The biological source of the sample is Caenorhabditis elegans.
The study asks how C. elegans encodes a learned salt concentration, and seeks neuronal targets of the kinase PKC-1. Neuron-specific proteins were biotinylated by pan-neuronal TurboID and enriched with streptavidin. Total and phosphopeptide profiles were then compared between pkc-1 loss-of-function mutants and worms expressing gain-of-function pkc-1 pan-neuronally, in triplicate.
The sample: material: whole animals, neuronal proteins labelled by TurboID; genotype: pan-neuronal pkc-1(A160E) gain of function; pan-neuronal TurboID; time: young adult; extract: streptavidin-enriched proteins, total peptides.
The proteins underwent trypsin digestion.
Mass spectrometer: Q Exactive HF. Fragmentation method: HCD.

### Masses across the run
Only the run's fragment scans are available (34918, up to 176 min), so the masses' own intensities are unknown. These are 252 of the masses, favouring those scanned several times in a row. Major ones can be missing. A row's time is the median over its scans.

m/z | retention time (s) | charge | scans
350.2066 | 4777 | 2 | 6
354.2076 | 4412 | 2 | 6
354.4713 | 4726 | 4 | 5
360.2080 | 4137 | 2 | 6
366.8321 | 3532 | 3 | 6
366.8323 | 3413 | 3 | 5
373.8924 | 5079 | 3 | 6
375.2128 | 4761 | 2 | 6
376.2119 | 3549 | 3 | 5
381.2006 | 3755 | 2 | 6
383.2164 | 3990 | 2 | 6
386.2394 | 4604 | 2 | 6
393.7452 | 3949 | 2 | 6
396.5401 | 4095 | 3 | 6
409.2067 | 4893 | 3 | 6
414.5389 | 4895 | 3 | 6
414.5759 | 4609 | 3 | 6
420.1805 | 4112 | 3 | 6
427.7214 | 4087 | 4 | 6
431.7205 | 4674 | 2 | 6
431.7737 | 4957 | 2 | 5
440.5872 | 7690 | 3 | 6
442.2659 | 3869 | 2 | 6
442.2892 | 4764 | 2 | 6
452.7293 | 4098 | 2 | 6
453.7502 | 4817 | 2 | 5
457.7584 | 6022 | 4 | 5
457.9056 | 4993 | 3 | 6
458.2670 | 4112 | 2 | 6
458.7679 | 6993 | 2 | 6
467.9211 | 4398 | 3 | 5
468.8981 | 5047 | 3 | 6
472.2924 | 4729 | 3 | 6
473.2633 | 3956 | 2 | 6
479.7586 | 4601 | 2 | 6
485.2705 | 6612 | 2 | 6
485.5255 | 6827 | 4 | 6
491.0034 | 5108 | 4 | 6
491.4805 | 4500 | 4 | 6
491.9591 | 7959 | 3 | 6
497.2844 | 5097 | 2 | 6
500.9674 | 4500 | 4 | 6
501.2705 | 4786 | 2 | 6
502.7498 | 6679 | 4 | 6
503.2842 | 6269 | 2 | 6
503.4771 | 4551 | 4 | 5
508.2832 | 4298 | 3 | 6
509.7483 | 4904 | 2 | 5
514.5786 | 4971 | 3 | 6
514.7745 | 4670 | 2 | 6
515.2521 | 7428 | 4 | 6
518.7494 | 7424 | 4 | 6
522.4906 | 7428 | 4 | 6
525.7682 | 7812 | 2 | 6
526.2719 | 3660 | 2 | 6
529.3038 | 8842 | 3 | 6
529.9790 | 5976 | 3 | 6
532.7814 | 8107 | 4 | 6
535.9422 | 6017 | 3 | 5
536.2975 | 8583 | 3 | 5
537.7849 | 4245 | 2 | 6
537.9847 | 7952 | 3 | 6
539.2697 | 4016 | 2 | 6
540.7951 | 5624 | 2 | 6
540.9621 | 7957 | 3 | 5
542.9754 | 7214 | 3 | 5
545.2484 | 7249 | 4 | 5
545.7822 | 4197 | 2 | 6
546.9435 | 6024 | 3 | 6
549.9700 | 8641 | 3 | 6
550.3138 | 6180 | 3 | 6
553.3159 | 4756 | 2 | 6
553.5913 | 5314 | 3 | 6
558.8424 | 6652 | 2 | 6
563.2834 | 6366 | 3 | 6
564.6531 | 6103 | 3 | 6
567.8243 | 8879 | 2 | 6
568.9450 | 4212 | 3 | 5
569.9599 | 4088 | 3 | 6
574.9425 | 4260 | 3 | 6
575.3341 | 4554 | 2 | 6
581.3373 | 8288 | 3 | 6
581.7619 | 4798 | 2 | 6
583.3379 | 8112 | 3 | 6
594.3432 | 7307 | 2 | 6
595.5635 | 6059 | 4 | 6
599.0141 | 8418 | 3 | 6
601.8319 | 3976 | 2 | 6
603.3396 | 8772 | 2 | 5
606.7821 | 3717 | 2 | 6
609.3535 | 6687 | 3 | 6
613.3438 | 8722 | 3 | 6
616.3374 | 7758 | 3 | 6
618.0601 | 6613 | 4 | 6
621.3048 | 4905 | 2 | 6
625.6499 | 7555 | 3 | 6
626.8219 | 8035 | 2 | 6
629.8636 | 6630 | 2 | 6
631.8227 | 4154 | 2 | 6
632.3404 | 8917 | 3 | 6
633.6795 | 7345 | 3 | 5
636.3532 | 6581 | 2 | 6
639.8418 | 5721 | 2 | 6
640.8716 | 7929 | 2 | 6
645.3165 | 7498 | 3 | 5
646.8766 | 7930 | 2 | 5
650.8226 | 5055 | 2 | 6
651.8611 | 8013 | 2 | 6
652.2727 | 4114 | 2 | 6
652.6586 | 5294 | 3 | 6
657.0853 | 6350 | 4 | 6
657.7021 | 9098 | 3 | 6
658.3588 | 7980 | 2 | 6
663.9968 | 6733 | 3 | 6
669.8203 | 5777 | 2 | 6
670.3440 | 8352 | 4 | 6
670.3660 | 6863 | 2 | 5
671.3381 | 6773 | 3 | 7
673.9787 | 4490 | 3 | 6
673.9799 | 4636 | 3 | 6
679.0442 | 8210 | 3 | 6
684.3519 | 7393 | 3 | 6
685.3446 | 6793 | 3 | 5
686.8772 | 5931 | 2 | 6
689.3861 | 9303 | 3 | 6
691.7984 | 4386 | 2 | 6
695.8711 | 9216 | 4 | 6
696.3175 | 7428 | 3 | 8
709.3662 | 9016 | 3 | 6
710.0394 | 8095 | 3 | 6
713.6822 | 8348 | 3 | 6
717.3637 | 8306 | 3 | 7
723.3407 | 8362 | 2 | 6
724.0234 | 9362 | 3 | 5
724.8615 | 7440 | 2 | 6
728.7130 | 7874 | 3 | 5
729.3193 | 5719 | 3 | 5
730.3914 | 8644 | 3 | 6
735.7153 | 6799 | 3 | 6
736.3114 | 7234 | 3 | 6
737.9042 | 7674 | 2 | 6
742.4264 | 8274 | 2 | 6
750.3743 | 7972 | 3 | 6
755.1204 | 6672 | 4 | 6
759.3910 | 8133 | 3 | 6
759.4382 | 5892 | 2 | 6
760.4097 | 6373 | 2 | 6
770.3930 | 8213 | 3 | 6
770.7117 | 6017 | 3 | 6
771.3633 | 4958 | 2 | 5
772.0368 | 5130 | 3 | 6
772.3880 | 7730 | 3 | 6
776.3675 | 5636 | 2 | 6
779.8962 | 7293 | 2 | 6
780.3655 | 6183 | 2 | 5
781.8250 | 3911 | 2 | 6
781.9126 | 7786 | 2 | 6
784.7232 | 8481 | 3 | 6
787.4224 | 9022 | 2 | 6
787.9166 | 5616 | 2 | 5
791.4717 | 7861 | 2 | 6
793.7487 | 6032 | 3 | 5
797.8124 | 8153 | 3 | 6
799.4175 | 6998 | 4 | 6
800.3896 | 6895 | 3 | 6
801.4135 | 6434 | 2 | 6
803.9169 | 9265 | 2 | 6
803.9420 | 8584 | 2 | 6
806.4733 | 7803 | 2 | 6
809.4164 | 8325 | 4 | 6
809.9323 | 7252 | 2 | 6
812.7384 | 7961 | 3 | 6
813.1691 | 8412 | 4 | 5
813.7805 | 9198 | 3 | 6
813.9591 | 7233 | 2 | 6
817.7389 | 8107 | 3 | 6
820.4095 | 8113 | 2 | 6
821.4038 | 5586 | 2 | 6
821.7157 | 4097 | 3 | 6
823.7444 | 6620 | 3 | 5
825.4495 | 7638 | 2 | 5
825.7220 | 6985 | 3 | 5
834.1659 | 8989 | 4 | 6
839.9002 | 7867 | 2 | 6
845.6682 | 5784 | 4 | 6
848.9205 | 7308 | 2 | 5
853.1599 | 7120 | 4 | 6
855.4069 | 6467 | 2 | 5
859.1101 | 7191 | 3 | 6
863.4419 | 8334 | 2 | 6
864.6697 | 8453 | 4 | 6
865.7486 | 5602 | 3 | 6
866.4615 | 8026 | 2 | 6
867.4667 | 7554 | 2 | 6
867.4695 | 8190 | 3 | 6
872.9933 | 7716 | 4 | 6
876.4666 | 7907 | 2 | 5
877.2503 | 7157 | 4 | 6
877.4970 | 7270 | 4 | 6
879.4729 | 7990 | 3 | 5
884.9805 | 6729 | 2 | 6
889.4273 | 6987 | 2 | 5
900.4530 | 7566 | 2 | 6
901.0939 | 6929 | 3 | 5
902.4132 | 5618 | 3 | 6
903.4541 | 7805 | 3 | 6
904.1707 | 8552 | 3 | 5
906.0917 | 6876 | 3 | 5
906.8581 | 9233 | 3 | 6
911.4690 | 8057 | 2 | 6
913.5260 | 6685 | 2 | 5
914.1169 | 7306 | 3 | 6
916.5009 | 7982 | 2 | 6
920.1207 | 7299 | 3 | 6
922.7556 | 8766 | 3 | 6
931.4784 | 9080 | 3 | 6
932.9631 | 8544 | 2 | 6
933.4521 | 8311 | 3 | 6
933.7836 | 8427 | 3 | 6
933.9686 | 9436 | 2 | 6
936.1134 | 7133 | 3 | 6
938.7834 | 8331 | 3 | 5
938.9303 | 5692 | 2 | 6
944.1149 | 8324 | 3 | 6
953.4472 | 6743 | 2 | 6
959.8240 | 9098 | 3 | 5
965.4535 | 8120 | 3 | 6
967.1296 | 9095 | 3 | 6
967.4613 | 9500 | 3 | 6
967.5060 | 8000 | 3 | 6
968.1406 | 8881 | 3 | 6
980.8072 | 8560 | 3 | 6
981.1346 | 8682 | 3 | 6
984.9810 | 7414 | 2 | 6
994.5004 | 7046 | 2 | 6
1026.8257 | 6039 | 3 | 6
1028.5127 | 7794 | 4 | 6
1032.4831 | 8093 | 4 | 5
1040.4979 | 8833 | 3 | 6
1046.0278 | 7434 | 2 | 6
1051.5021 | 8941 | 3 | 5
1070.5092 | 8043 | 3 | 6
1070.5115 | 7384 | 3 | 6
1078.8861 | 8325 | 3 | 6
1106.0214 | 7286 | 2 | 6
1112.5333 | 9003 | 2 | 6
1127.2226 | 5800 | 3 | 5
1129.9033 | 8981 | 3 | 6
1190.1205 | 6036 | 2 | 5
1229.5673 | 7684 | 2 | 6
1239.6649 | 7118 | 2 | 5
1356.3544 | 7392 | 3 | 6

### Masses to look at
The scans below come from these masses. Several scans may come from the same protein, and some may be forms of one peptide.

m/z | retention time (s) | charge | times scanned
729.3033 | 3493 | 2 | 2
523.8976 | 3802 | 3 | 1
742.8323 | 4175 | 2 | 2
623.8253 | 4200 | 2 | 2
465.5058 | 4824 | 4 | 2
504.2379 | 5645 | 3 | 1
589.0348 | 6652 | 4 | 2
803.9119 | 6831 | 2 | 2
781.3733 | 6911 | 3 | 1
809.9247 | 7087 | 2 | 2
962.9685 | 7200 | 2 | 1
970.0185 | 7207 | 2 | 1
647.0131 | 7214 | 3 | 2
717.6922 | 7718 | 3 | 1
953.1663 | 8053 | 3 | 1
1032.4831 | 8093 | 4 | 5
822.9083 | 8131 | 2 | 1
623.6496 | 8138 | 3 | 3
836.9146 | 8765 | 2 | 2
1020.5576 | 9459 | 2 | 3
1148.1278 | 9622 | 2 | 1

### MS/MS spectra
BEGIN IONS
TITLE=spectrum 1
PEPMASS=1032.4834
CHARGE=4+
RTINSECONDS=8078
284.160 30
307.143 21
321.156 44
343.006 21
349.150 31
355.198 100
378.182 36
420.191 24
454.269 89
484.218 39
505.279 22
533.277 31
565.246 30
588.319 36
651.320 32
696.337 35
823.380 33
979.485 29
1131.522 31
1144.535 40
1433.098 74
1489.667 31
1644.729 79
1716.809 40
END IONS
Interpretation: ALSGGFYPVSAVLC[Carbamidomethyl]DDNVMMNIKPGEHGSTYGGNPLAC[Carbamidomethyl]K
Match probability: 0.90
Fragment ions: 307.143 = y2+, 378.182 = y3+, 588.319 = y5+, 1644.729 = y16+, 1131.522 = y21++, 1489.667 = y27++, 1144.535 = y32+++, 533.277 = b6+, 696.337 = b7+, 979.485 = b10+, 505.279 = a6+, 284.160 = internal PVS, 349.150 = internal SGGF, 355.198 = internal PVSA, 454.269 = internal PVSAV

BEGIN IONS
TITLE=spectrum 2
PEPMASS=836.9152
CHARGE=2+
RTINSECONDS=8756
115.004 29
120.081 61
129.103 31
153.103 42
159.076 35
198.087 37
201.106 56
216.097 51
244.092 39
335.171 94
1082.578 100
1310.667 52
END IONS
Interpretation: ASGFPMPVFC[Carbamidomethyl]FIATK
Match probability: 0.90
Fragment ions: 1082.578 = y9+, 1310.667 = y11+, 159.076 = b2+, 216.097 = b3+, 129.103 = y1-H2O+, 198.087 = b3-H2O+, 120.081 = imm. F

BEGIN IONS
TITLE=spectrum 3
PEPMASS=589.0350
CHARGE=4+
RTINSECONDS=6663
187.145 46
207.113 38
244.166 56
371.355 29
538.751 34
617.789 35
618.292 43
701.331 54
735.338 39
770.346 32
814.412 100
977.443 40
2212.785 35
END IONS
Interpretation: KYFDFLAAYSAVNQGHC[Carbamidomethyl]HPK
Match probability: 0.90
Fragment ions: 244.166 = y2+, 735.338 = y6+, 977.443 = y8+, 538.751 = y9++, 617.789 = y11++, 770.346 = y14++, 701.331 = b5+, 814.412 = b6+, 618.292 = y11++ isotope

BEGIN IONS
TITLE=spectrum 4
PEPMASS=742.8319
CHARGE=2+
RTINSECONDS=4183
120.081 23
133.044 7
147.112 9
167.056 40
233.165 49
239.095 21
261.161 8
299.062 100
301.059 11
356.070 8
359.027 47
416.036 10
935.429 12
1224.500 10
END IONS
Interpretation: FIC[Carbamidomethyl]ETESEDVQK
Match probability: 0.90
Fragment ions: 147.112 = y1+, 935.429 = y8+, 1224.500 = y10+, 261.161 = b2+, 233.165 = a2+, 120.081 = imm. F, 133.044 = imm. C(cam)

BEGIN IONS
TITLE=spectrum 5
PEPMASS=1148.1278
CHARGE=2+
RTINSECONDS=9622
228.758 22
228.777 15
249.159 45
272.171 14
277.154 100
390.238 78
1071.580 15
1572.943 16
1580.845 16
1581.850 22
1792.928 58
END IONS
Interpretation: YIILPDPLALDTLLIDDEPR
Match probability: 0.90
Fragment ions: 272.171 = y2+, 1580.845 = y14+, 1792.928 = y16+, 277.154 = b2+, 390.238 = b3+, 249.159 = a2+, 1581.850 = y14+ isotope

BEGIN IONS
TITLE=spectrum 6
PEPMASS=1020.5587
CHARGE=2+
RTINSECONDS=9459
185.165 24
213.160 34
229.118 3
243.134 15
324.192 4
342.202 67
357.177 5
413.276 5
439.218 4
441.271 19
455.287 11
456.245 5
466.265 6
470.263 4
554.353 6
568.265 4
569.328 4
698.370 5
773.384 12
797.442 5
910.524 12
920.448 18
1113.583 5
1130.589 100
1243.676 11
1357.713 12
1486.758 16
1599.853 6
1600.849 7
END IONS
Interpretation: VLEVLENIPIFGSYTFAK
Match probability: 0.99
Fragment ions: 466.265 = y4+, 773.384 = y7+, 920.448 = y8+, 1130.589 = y10+, 1243.676 = y11+, 1357.713 = y12+, 1486.758 = y13+, 1599.853 = y14+, 213.160 = b2+, 342.202 = b3+, 441.271 = b4+, 554.353 = b5+, 797.442 = b7+, 910.524 = b8+, 324.192 = b3-H2O+, 185.165 = a2+, 413.276 = a4+, 229.118 = internal EV, 243.134 = internal LE, 357.177 = internal LEN, 455.287 = internal LEVL, 456.245 = internal VLEN, 470.263 = internal LENI, 1600.849 = y14+ isotope

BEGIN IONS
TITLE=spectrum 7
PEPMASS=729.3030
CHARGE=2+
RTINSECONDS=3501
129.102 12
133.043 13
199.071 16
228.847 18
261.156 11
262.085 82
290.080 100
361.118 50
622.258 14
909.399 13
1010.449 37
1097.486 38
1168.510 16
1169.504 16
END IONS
Interpretation: C[Carbamidomethyl]EASTSSLNSC[Carbamidomethyl]NK
Match probability: 0.99
Fragment ions: 261.156 = y2+, 622.258 = y5+, 909.399 = y8+, 1010.449 = y9+, 1097.486 = y10+, 1168.510 = y11+, 290.080 = b2+, 361.118 = b3+, 129.102 = y1-H2O+, 133.043 = a1+, 262.085 = a2+, 1169.504 = y11+ isotope

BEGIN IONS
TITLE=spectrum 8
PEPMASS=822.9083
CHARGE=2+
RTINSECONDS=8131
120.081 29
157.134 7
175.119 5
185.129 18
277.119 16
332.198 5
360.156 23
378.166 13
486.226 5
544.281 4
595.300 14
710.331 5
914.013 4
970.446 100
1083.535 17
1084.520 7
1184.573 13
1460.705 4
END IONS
Interpretation: AIFETLPYDFC[Carbamidomethyl]LR
Match probability: 0.99
Fragment ions: 175.119 = y1+, 595.300 = y4+, 710.331 = y5+, 970.446 = y7+, 1083.535 = y8+, 1184.573 = y9+, 185.129 = b2+, 332.198 = b3+, 544.281 = b5-H2O+, 157.134 = a2+, 277.119 = internal FE, 360.156 = internal FET-H2O, 378.166 = internal FET, 120.081 = imm. F

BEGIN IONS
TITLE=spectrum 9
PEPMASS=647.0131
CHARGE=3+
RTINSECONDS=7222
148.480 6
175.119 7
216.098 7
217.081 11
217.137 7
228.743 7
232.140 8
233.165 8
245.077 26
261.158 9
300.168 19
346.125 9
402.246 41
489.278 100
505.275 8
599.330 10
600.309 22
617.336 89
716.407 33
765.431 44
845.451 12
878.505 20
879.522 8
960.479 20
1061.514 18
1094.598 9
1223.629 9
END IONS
Interpretation: KYNVLFITDEVQSGLGR
Match probability: 0.99
Fragment ions: 175.119 = y1+, 232.140 = y2+, 402.246 = y4+, 489.278 = y5+, 617.336 = y6+, 716.407 = y7+, 845.451 = y8+, 960.479 = y9+, 1061.514 = y10+, 505.275 = b4+, 765.431 = b6+, 878.505 = b7+, 1094.598 = b9+, 1223.629 = b10+, 599.330 = y6-H2O+, 600.309 = y6-NH3+, 300.168 = y6-H2O++, 216.098 = internal QS, 217.081 = internal TD, 233.165 = internal LF-CO, 245.077 = internal DE, 261.158 = internal LF, 346.125 = internal TDE

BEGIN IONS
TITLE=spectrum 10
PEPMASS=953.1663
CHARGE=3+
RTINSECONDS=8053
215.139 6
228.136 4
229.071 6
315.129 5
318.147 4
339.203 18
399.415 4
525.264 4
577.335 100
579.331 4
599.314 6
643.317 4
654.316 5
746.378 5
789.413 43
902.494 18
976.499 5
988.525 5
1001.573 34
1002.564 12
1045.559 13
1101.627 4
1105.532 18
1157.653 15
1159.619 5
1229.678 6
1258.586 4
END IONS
Interpretation: DKNVAAFMVEPIQGEAGVVLPDPGYLK
Match probability: 0.90
Fragment ions: 577.335 = y5+, 789.413 = y7+, 902.494 = y8+, 1001.573 = y9+, 1157.653 = y11+, 579.331 = y11++, 599.314 = b6+, 746.378 = b7+, 976.499 = b9+, 1105.532 = b10+, 228.136 = internal AGV, 315.129 = internal QGE, 318.147 = internal PGY, 339.203 = internal PIQ, 525.264 = internal PIQGE

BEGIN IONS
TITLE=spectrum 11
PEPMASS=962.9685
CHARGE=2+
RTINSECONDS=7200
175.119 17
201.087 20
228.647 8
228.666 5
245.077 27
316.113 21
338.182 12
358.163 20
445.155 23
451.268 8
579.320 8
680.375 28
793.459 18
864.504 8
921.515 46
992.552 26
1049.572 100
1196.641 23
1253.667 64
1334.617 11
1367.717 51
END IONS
Interpretation: AEDELNGFGAGALTGAIYR
Match probability: 0.90
Fragment ions: 175.119 = y1+, 338.182 = y2+, 451.268 = y3+, 579.320 = y5+, 680.375 = y6+, 793.459 = y7+, 864.504 = y8+, 921.515 = y9+, 992.552 = y10+, 1049.572 = y11+, 1196.641 = y12+, 1253.667 = y13+, 1367.717 = y14+, 201.087 = b2+, 316.113 = b3+, 445.155 = b4+, 245.077 = internal ED, 358.163 = internal DEL

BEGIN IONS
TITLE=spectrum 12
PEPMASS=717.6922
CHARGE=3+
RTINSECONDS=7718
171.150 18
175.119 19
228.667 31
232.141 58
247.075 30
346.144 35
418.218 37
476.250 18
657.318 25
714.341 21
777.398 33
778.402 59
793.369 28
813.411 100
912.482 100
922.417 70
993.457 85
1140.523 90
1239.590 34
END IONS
Interpretation: GVKDNEAVVVFAENNFWGR
Match probability: 0.99
Fragment ions: 175.119 = y1+, 232.141 = y2+, 418.218 = y3+, 793.369 = y6+, 922.417 = y7+, 993.457 = y8+, 1140.523 = y9+, 1239.590 = y10+, 714.341 = b7+, 813.411 = b8+, 912.482 = b9+

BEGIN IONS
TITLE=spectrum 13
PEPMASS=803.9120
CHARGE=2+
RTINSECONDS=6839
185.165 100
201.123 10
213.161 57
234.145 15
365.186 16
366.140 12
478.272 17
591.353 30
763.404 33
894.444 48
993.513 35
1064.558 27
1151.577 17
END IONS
Interpretation: LVENSAVMGDLLMSK
Match probability: 0.99
Fragment ions: 234.145 = y2+, 365.186 = y3+, 478.272 = y4+, 591.353 = y5+, 763.404 = y7+, 894.444 = y8+, 993.513 = y9+, 1064.558 = y10+, 1151.577 = y11+, 213.161 = b2+, 185.165 = a2+

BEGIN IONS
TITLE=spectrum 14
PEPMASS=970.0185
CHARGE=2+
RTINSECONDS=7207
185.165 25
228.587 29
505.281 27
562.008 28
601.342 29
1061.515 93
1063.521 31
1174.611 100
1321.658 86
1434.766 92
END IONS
Interpretation: KYNVLFITDEVQSGLGR
Match probability: 0.90
Fragment ions: 1061.515 = y10+, 1174.611 = y11+, 1321.658 = y12+, 1434.766 = y13+, 505.281 = b4+, 601.342 = b5-NH3+

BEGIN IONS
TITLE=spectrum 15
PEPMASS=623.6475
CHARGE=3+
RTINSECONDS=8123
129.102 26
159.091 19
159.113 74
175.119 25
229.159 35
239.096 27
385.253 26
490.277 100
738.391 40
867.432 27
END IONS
Interpretation: KFDLNTPWETFPAFR
Match probability: 0.90
Fragment ions: 175.119 = y1+, 490.277 = y4+, 738.391 = y6+, 867.432 = y7+, 159.091 = imm. W

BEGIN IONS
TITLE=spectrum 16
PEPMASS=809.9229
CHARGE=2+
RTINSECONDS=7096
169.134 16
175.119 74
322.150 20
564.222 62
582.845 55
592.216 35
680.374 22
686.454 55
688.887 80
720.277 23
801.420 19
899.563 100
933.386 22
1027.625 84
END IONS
Interpretation: C[Pyro-carbamidomethyl]VPDHQNVATLILR
Match probability: 0.40
Fragment ions: 175.119 = y1+, 686.454 = y6+, 899.563 = y8+, 1027.625 = y9+, 582.845 = y10++, 688.887 = y12++, 592.216 = b5+, 720.277 = b6+, 933.386 = b8+, 680.374 = y12-NH3++, 564.222 = a5+

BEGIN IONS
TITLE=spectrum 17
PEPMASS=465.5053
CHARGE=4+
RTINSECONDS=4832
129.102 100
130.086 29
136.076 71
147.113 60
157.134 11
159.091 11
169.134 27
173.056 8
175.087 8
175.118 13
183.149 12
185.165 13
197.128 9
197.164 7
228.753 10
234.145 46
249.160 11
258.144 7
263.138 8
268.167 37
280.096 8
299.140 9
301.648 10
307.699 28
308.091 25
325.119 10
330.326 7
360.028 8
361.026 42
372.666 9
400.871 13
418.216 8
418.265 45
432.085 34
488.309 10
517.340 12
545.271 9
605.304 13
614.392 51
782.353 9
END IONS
Interpretation: KFGC[Carbamidomethyl]HNYKPLPVALSK
Match probability: 0.90
Fragment ions: 147.113 = y1+, 234.145 = y2+, 418.265 = y4+, 517.340 = y5+, 614.392 = y6+, 307.699 = y6++, 372.666 = b6++, 129.102 = y1-H2O+, 130.086 = y1-NH3+, 169.134 = internal PV-CO, 197.128 = internal PV, 268.167 = internal PVA, 136.076 = imm. Y

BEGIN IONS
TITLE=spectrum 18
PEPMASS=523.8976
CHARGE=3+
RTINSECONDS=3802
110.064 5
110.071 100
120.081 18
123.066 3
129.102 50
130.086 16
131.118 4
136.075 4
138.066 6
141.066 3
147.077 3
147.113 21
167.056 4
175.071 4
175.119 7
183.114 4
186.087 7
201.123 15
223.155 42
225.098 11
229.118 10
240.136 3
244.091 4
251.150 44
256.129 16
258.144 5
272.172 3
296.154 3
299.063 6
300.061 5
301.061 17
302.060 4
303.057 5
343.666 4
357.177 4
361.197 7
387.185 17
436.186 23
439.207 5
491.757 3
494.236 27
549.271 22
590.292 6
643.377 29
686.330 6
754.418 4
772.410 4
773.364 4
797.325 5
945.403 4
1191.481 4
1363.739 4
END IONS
Interpretation: HLQDMGDSHIC[Carbamidomethyl]EK
Match probability: 0.99
Fragment ions: 147.113 = y1+, 436.186 = y3+, 549.271 = y4+, 686.330 = y5+, 343.666 = y5++, 773.364 = y6+, 387.185 = y6++, 945.403 = y8+, 1191.481 = y10+, 251.150 = b2+, 494.236 = b4+, 797.325 = b7+, 129.102 = y1-H2O+, 130.086 = y1-NH3+, 258.144 = y2-H2O+, 361.197 = b3-H2O+, 223.155 = a2+, 225.098 = internal SH, 244.091 = internal QD, 357.177 = internal LQD, 110.071 = imm. H

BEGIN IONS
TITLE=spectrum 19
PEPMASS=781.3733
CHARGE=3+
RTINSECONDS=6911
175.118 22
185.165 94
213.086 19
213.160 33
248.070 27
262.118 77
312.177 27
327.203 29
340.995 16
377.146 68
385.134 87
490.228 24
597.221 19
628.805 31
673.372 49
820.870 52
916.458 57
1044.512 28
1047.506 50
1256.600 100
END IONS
Interpretation: VINFDLPDGDPDQGADTFIHR
Match probability: 0.90
Fragment ions: 175.118 = y1+, 312.177 = y2+, 673.372 = y5+, 916.458 = y8+, 1044.512 = y9+, 1256.600 = y11+, 628.805 = y11++, 820.870 = y15++, 213.160 = b2+, 327.203 = b3+, 185.165 = a2+, 213.086 = internal PD, 262.118 = internal NF, 377.146 = internal NFD, 385.134 = internal PDGD, 490.228 = internal INFD

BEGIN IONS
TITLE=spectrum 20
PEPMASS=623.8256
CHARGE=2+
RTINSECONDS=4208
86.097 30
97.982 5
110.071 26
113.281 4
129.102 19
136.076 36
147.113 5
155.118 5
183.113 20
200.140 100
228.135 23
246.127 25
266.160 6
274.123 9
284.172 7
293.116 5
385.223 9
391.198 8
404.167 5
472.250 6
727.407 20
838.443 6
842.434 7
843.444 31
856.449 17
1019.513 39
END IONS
Interpretation: NLYETQLTHK
Match probability: 0.99
Fragment ions: 147.113 = y1+, 284.172 = y2+, 385.223 = y3+, 727.407 = y6+, 856.449 = y7+, 1019.513 = y8+, 228.135 = b2+, 391.198 = b3+, 129.102 = y1-H2O+, 266.160 = y2-H2O+, 838.443 = y7-H2O+, 200.140 = a2+, 293.116 = internal YE, 86.097 = imm. L/I, 110.071 = imm. H, 136.076 = imm. Y

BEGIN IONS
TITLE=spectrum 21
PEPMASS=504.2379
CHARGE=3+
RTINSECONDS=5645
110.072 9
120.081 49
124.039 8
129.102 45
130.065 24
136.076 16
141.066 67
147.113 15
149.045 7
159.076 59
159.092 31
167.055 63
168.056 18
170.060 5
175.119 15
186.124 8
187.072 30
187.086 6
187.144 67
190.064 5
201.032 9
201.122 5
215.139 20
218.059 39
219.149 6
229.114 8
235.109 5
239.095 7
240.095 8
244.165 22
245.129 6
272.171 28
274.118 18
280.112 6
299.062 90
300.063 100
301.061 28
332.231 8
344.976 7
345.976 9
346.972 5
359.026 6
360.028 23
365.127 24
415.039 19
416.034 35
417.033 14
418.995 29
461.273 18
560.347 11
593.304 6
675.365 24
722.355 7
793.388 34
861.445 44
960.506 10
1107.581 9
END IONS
Interpretation: GEGC[Carbamidomethyl]FVWDVEGKK
Match probability: 0.99
Fragment ions: 147.113 = y1+, 332.231 = y3+, 461.273 = y4+, 560.347 = y5+, 675.365 = y6+, 861.445 = y7+, 960.506 = y8+, 1107.581 = y9+, 187.072 = b2+, 129.102 = y1-H2O+, 159.076 = a2+, 365.127 = internal GC[Carbamidomethyl]F, 120.081 = imm. F, 159.092 = imm. W

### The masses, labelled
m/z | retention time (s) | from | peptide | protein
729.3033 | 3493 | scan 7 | C[Carbamidomethyl]EASTSSLNSC[Carbamidomethyl]NK | dsc-4
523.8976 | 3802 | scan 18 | HLQDMGDSHIC[Carbamidomethyl]EK | dsc-4
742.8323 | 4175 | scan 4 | FIC[Carbamidomethyl]ETESEDVQK | dsc-4
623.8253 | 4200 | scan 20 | NLYETQLTHK | dsc-4
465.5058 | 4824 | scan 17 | KFGC[Carbamidomethyl]HNYKPLPVALSK | oatr-1
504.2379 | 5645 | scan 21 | GEGC[Carbamidomethyl]FVWDVEGKK | oatr-1
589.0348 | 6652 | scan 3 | KYFDFLAAYSAVNQGHC[Carbamidomethyl]HPK | oatr-1
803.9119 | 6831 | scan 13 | LVENSAVMGDLLMSK | oatr-1
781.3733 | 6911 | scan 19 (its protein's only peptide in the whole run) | VINFDLPDGDPDQGADTFIHR | rde-12 (rests on one peptide)
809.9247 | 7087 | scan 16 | C[Pyro-carbamidomethyl]VPDHQNVATLILR (only a guess) | dsc-4, if the peptide is right
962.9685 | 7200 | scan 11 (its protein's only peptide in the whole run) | AEDELNGFGAGALTGAIYR | timm-23 (rests on one peptide)
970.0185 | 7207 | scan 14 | KYNVLFITDEVQSGLGR | oatr-1
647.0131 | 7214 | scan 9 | KYNVLFITDEVQSGLGR | oatr-1
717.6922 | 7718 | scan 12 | GVKDNEAVVVFAENNFWGR | oatr-1
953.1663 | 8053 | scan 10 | DKNVAAFMVEPIQGEAGVVLPDPGYLK | oatr-1
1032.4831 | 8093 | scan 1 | ALSGGFYPVSAVLC[Carbamidomethyl]DDNVMMNIKPGEHGSTYGGNPLAC[Carbamidomethyl]K | oatr-1
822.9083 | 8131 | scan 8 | AIFETLPYDFC[Carbamidomethyl]LR | dsc-4
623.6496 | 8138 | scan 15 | KFDLNTPWETFPAFR | nuo-2
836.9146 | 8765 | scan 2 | ASGFPMPVFC[Carbamidomethyl]FIATK | metl-13
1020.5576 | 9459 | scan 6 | VLEVLENIPIFGSYTFAK | dsc-4
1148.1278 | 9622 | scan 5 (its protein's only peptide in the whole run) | YIILPDPLALDTLLIDDEPR | snr-3 (rests on one peptide)

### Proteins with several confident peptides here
- Scans 1, 3, 9, 10, 12, 13, 14, 17 and 21: 8 peptides of Probable ornithine aminotransferase, mitochondrial (oatr-1, Q18040). These scans cover residues 30-77, 143-161, 202-228, 236-252, 274-312 and 326-340 of its 422 residues.
- Scans 4, 6, 7, 8, 18 and 20: 6 peptides of Microsomal triglyceride transfer protein homolog (dsc-4, G5ECG7). These scans cover residues 316-328, 442-454, 476-493, 495-506, 518-527 and 824-836 of its 892 residues. Scan 16 may belong here too.